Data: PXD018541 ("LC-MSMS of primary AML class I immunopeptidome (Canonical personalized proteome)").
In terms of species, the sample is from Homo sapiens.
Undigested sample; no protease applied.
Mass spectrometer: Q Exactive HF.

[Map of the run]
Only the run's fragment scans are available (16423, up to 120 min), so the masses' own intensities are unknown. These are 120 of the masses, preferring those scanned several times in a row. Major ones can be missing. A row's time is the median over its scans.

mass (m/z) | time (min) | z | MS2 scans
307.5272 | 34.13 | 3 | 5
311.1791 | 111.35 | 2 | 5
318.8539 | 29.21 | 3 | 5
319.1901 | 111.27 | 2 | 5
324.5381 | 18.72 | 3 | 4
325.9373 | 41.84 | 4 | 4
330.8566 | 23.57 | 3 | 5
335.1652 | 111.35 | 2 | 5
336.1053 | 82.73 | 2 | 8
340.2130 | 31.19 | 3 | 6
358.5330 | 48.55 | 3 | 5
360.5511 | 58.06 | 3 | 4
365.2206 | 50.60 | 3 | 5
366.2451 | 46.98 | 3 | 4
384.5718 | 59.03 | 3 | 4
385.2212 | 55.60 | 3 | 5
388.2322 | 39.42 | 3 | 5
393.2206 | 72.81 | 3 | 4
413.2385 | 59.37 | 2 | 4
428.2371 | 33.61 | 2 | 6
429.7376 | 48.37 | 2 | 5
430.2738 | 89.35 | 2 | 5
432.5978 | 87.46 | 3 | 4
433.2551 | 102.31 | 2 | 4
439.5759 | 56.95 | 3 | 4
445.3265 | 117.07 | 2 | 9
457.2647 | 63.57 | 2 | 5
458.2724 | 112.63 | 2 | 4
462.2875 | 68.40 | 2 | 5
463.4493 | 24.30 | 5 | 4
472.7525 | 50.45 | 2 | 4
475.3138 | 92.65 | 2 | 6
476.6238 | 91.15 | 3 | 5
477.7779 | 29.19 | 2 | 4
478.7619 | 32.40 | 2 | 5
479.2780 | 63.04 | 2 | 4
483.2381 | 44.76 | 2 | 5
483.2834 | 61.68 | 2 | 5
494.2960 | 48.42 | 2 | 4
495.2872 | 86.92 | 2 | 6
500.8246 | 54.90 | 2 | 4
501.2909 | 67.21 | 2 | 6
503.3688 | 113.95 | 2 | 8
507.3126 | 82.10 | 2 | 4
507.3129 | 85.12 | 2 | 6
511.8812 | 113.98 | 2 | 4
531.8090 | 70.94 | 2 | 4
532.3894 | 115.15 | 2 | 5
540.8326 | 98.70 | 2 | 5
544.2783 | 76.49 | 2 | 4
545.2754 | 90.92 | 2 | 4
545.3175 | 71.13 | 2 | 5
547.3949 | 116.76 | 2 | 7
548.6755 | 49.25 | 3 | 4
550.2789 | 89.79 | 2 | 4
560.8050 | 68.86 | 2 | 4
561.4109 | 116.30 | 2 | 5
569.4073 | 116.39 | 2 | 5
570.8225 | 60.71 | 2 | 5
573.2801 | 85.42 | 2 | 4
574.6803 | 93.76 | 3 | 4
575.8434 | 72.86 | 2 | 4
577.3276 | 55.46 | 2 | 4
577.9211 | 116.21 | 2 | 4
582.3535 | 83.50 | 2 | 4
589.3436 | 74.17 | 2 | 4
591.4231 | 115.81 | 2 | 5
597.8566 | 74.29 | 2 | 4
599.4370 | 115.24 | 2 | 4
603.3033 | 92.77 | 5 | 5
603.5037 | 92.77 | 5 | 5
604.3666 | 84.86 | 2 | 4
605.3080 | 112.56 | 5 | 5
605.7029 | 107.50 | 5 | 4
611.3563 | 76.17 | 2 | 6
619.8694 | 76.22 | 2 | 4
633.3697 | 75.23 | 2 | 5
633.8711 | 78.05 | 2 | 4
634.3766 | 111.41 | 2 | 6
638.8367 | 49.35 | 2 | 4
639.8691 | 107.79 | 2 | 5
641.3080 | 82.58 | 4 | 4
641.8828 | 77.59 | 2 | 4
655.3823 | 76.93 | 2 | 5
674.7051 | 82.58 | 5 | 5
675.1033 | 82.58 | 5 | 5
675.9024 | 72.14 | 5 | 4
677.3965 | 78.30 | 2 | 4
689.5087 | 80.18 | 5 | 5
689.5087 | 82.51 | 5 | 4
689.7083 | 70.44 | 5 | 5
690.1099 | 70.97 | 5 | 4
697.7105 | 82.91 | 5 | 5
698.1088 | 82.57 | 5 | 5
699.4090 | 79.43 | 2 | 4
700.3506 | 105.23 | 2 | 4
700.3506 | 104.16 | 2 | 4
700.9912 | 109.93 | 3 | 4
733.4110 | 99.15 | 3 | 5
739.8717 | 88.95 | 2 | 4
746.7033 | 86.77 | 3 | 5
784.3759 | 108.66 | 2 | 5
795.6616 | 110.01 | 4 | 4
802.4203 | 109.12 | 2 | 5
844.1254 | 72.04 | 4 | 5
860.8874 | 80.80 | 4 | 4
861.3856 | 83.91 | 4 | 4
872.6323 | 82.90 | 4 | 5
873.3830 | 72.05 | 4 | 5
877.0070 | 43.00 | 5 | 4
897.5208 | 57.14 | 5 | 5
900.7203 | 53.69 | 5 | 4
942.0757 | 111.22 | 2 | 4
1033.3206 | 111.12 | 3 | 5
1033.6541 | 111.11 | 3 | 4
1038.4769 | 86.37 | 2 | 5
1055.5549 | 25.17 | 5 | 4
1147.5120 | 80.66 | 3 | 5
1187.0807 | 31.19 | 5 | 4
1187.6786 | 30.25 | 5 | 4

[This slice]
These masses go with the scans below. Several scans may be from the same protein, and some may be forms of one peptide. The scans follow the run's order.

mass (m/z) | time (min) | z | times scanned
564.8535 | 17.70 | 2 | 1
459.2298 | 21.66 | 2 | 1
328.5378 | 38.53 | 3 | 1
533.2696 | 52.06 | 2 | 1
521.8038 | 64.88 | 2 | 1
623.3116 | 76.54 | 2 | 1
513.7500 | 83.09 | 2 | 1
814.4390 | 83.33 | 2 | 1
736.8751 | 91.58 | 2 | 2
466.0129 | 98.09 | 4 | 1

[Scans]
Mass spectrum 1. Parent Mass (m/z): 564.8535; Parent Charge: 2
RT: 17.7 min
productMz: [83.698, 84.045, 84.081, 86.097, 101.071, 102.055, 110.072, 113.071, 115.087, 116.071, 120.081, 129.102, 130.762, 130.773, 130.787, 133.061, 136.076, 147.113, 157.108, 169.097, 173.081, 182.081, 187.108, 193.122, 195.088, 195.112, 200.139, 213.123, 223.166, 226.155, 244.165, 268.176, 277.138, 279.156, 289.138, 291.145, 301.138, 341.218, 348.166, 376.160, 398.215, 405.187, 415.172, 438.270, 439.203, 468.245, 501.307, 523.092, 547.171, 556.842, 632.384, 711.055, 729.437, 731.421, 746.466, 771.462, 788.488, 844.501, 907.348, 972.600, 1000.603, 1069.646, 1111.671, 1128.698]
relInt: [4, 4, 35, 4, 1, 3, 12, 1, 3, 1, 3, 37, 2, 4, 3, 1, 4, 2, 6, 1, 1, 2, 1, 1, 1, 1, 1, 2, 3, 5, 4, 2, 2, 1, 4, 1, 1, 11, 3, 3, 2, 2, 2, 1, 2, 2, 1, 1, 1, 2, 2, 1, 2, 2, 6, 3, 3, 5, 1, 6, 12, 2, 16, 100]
Peak annotations: 147.113 y(1) +K, 244.165 y(2) +P, 341.218 y(3) +P, 731.421 y(6) +AYR, 844.501 y(7) +L, 972.600 y(8) +K, 632.384 b(5), 788.488 b(6) +R, 129.102 y(1)-H2O, 226.155 y(2)-H2O, 268.176 b(2)-NH3, 771.462 b(6)-NH3, 1128.698 precursor, 84.081 imm K-NH3, 86.097 imm L/I, 136.076 imm Y
Best candidate: RKLAYRPPK
Estimated confidence: high
Next best: none

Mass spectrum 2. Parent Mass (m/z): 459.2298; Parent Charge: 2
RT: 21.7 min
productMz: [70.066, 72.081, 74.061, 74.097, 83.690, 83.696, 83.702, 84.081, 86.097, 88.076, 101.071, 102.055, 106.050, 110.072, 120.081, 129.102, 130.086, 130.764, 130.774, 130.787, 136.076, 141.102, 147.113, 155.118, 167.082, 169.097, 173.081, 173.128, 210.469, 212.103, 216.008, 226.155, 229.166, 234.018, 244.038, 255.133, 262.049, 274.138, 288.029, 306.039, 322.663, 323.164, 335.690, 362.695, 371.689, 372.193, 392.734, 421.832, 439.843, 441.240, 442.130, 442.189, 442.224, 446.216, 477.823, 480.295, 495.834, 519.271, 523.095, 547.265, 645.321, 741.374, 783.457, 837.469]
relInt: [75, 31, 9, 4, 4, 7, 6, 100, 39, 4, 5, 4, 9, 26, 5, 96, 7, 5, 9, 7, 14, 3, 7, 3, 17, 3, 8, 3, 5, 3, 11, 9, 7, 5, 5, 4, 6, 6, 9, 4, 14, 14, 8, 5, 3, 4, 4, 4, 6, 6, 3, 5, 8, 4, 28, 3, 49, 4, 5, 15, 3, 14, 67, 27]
Peak annotations: 106.050 y(1) +S, 274.138 y(3) +PA, 442.224 y(5) +AP, 547.265 b(5), 322.663 b(6) 2+ +P, 741.374 b(7) +P, 74.061 a(1), 519.271 a(5), 70.066 imm P
Best candidate: TSRMAPPAS
Estimated confidence: very high
Next best: none

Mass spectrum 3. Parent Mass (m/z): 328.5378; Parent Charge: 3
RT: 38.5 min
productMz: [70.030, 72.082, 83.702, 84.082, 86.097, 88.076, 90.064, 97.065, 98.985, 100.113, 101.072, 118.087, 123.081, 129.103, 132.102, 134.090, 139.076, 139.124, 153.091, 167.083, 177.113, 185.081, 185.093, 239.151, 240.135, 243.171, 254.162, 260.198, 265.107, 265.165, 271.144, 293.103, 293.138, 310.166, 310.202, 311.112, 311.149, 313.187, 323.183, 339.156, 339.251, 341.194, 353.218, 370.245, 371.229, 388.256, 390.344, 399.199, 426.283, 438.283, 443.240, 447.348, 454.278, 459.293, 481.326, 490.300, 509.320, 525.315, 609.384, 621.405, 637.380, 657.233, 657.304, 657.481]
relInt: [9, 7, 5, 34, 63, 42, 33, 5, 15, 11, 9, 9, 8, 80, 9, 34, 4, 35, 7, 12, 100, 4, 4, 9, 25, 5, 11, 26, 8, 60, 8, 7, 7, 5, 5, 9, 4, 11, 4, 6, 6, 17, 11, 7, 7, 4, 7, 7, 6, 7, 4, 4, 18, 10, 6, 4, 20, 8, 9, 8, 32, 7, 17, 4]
Peak annotations: 132.102 y(1) +L, 260.198 y(2) +K, 388.256 y(3) +Q, 459.293 y(4) +A, 185.093 b(2) +SP, 341.194 b(3) +R, 454.278 b(4) +L, 525.315 b(5) +A, 243.171 y(2)-NH3, 370.245 y(3)-H2O, 371.229 y(3)-NH3, 167.083 b(2)-H2O, 323.183 b(3)-H2O, 426.283 a(4), 84.082 imm K-NH3, 86.097 imm L/I, 101.072 imm Q
Best candidate: SPRLAAQKL
Estimated confidence: very high
Next best: none

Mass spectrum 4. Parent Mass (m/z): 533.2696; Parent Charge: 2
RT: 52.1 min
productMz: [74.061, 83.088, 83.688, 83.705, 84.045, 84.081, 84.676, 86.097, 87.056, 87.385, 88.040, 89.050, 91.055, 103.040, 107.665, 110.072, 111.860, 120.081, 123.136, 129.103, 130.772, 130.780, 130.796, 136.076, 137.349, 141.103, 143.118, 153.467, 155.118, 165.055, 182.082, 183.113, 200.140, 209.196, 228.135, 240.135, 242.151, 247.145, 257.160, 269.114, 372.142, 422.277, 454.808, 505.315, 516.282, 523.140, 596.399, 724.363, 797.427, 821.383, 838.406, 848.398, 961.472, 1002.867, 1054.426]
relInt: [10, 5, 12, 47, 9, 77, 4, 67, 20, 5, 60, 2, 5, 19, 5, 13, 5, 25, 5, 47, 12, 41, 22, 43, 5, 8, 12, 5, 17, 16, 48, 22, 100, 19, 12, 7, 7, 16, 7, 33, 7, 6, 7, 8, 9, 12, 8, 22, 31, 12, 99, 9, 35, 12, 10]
Peak annotations: 182.082 y(1) +Y, 269.114 y(2) +S, 724.363 y(6), 838.406 y(7) +N, 228.135 b(2) +NL, 797.427 b(7), 821.383 y(7)-NH3, 87.056 a(1), 200.140 a(2), 86.097 imm L/I, 88.040 imm D, 136.076 imm Y
Best candidate: NLNDRLASY
Estimated confidence: high
Next best: none

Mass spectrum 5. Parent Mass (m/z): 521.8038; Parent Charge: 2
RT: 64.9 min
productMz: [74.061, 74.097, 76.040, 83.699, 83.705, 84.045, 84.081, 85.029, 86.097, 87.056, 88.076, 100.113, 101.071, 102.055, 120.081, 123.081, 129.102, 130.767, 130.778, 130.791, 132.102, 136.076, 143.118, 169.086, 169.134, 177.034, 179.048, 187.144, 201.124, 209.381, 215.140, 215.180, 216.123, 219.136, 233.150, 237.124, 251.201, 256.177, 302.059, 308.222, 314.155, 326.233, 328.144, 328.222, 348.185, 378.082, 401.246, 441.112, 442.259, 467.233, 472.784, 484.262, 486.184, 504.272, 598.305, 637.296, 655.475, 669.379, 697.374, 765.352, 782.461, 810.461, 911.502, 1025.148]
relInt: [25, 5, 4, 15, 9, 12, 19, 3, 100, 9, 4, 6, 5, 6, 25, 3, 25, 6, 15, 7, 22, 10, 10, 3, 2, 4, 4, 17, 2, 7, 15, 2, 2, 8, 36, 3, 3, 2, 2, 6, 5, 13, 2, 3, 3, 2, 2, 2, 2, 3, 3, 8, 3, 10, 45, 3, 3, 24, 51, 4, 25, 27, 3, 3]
Peak annotations: 132.102 y(1) +I, 233.150 y(2) +T, 256.177 b(2) +RV, 484.262 b(4) +NN, 598.305 b(5) +N, 697.374 b(6) +V, 810.461 b(7) +L, 911.502 b(8) +T, 215.140 y(2)-H2O, 328.222 y(3)-H2O, 467.233 b(4)-NH3, 669.379 a(6), 782.461 a(7), 74.061 imm T, 86.097 imm L/I, 87.056 imm N
Best candidate: RVNNNVLTI
Estimated confidence: very high
Next best: none

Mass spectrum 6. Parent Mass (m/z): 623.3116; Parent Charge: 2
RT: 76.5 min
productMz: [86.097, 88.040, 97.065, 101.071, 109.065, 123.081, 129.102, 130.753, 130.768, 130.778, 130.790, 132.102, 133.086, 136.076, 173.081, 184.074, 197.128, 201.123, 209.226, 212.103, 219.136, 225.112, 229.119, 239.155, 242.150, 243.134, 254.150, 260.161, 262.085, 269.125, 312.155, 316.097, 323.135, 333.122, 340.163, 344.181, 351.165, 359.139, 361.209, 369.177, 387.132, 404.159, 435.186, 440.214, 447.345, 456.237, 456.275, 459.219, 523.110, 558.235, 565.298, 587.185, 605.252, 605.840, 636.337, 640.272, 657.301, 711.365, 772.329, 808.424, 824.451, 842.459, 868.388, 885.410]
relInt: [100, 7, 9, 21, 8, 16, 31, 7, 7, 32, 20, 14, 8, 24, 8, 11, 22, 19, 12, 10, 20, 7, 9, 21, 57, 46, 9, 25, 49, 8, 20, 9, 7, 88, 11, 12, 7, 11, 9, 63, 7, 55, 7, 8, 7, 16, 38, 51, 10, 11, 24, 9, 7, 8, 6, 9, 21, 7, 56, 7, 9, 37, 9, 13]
Peak annotations: 132.102 y(1) +L, 260.161 y(2) +Q, 361.209 y(3) +T, 842.459 y(8), 262.085 b(2) +M[+15.9949]N, 333.122 b(3) +A, 404.159 b(4) +A, 558.235 b(6) +PG, 657.301 b(7) +V, 772.329 b(8) +D, 885.410 b(9) +L, 242.150 y(2)-H2O, 243.134 y(2)-NH3, 344.181 y(3)-NH3, 824.451 y(8)-H2O, 269.125 b(3)-CH4SO, 316.097 b(3)-NH3, 340.163 b(4)-CH4SO, 387.132 b(4)-NH3, 640.272 b(7)-NH3, 868.388 b(9)-NH3, 201.123 internal-DL-CO, 229.119 internal-DL, 254.150 internal-PGV, 369.177 internal-PGVD, 86.097 imm L/I, 88.040 imm D, 101.071 imm Q
Best candidate: M[+15.9949]NAAPGVDLTQL
Estimated confidence: very high
Next best: none

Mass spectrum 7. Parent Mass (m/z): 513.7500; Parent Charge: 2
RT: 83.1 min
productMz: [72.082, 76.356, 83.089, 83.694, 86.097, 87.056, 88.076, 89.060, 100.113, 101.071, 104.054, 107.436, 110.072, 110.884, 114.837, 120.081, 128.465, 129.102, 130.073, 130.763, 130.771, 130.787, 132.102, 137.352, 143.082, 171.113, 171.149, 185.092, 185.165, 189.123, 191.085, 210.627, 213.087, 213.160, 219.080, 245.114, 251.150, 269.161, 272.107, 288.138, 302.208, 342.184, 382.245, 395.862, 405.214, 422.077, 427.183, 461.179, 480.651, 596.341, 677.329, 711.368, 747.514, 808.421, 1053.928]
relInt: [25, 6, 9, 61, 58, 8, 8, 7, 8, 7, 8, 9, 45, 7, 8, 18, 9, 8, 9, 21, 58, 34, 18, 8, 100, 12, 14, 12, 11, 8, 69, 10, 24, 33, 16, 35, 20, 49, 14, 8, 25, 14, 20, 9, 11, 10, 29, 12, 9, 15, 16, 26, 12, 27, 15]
Peak annotations: 132.102 y(1) +L, 269.161 y(2) +H, 382.245 y(3) +L, 596.341 y(5) +VD, 711.368 y(6) +D, 808.421 y(7) +P, 219.080 b(2) +SM, 251.150 y(2)-H2O, 191.085 a(2), 288.138 a(3), 427.183 internal-PDVD, 677.329 internal-PDVDLH, 72.082 imm V, 86.097 imm L/I, 104.054 imm M, 110.072 imm H
Best candidate: SMPDVDLHL
Estimated confidence: very high
Next best: none

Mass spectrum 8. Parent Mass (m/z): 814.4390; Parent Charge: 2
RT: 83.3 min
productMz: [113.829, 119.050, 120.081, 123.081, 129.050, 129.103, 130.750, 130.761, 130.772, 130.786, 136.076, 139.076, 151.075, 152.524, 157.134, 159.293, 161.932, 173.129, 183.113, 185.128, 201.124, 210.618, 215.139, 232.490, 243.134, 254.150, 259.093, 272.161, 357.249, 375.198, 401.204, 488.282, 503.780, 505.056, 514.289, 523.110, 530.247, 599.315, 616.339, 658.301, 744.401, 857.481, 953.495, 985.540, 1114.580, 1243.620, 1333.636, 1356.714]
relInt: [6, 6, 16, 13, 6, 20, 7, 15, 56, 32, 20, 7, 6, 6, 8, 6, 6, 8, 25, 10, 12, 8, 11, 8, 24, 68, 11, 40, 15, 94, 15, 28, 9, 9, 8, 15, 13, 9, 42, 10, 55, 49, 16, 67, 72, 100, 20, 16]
Peak annotations: 375.198 y(3) +RAE, 488.282 y(4) +I, 616.339 y(5) +Q, 744.401 y(6) +Q, 857.481 y(7) +L, 985.540 y(8) +Q, 1114.580 y(9) +E, 1243.620 y(10) +E, 1356.714 y(11) +L, 201.124 b(2) +IS, 272.161 b(3) +A, 514.289 b(5) +LE, 599.315 y(5)-NH3, 183.113 b(2)-H2O, 254.150 b(3)-H2O, 173.129 a(2), 157.134 internal-AL-CO, 185.128 internal-AL, 215.139 internal-LE-CO, 243.134 internal-LE, 259.093 internal-EE, 401.204 internal-SALE
Best candidate: ISALEEQLQQIRAE
Estimated confidence: very high
Next best: none

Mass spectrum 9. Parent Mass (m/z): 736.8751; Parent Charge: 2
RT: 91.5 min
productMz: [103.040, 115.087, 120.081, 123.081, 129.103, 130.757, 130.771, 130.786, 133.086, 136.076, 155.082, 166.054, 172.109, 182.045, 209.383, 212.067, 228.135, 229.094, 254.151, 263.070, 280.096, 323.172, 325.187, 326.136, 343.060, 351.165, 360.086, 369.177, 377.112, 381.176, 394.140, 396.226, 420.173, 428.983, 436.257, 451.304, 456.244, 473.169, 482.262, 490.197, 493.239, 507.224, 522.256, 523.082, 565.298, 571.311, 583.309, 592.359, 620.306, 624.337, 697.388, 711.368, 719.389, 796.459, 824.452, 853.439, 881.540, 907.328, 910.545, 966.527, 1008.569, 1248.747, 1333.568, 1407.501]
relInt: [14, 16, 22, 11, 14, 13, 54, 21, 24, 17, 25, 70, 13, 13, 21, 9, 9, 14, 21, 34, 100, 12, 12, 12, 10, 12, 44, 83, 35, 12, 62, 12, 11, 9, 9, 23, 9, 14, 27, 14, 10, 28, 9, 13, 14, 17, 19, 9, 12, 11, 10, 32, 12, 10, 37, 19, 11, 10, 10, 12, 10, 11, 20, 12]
Peak annotations: 166.054 y(1) +M[+15.9949], 280.096 y(2) +N, 394.140 y(3) +N, 507.224 y(4) +L, 620.306 y(5) +L, 396.226 b(5), 624.337 b(7) +DL, 853.439 b(9) +TQ, 966.527 b(10) +L, 263.070 y(2)-NH3, 377.112 y(3)-NH3, 490.197 y(4)-NH3, 493.239 b(6)-H2O, 115.087 a(2), 254.151 internal-PGV, 325.187 internal-APGV, 369.177 internal-PGVD, 482.262 internal-PGVDL, 583.309 internal-PGVDLT
Best candidate: AAPGVDLTQLLNNM[+15.9949]
Estimated confidence: very high
Next best: none

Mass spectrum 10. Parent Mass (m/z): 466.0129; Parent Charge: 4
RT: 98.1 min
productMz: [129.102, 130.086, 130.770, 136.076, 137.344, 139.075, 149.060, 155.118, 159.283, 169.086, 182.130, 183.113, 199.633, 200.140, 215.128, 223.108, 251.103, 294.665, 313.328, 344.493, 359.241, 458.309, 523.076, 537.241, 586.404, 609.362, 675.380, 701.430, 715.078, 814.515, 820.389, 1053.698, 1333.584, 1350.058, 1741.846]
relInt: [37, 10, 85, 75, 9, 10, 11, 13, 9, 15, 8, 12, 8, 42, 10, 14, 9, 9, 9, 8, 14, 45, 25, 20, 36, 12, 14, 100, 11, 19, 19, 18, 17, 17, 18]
Peak annotations: 359.241 y(3) +RAL, 458.309 y(4) +V, 586.404 y(5) +K, 701.430 y(6) +D, 814.515 y(7) +L, 200.140 a(2), 223.108 internal-SY-CO, 251.103 internal-SY, 136.076 imm Y
Best candidate: NLNDRLASYLDKVRAL
Estimated confidence: high
Next best: none

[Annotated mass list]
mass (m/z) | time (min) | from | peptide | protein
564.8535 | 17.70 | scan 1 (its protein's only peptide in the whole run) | RKLAYRPPK | CYC1 (rests on one peptide)
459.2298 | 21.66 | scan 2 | TSRMAPPAS | CHCHD2 (or a close relative)
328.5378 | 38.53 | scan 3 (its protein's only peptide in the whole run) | SPRLAAQKL | CENPF (rests on one peptide)
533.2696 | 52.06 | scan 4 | NLNDRLASY | KRT10 (or a close relative), a contaminant
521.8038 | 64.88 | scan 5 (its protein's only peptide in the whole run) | RVNNNVLTI | BTAF1 (rests on one peptide)
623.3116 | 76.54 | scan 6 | M[+15.9949]NAAPGVDLTQL | KRT10 (or a close relative), a contaminant
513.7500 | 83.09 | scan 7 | SMPDVDLHL | AHNAK
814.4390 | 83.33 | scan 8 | ISALEEQLQQIRAE | KRT10 (or a close relative), a contaminant
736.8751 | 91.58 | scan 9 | AAPGVDLTQLLNNM[+15.9949] | KRT10 (or a close relative), a contaminant
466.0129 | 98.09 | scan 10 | NLNDRLASYLDKVRAL | KRT10 (or a close relative), a contaminant

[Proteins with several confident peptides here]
- Scans 4, 6, 8, 9 and 10: 5 peptides of Keratin, type I cytoskeletal 10 (KRT10, P13645), a common contaminant. These scans cover residues 152-167, 306-321 and 411-424 of its 584 residues. 2 of the peptides could also come from a close relative.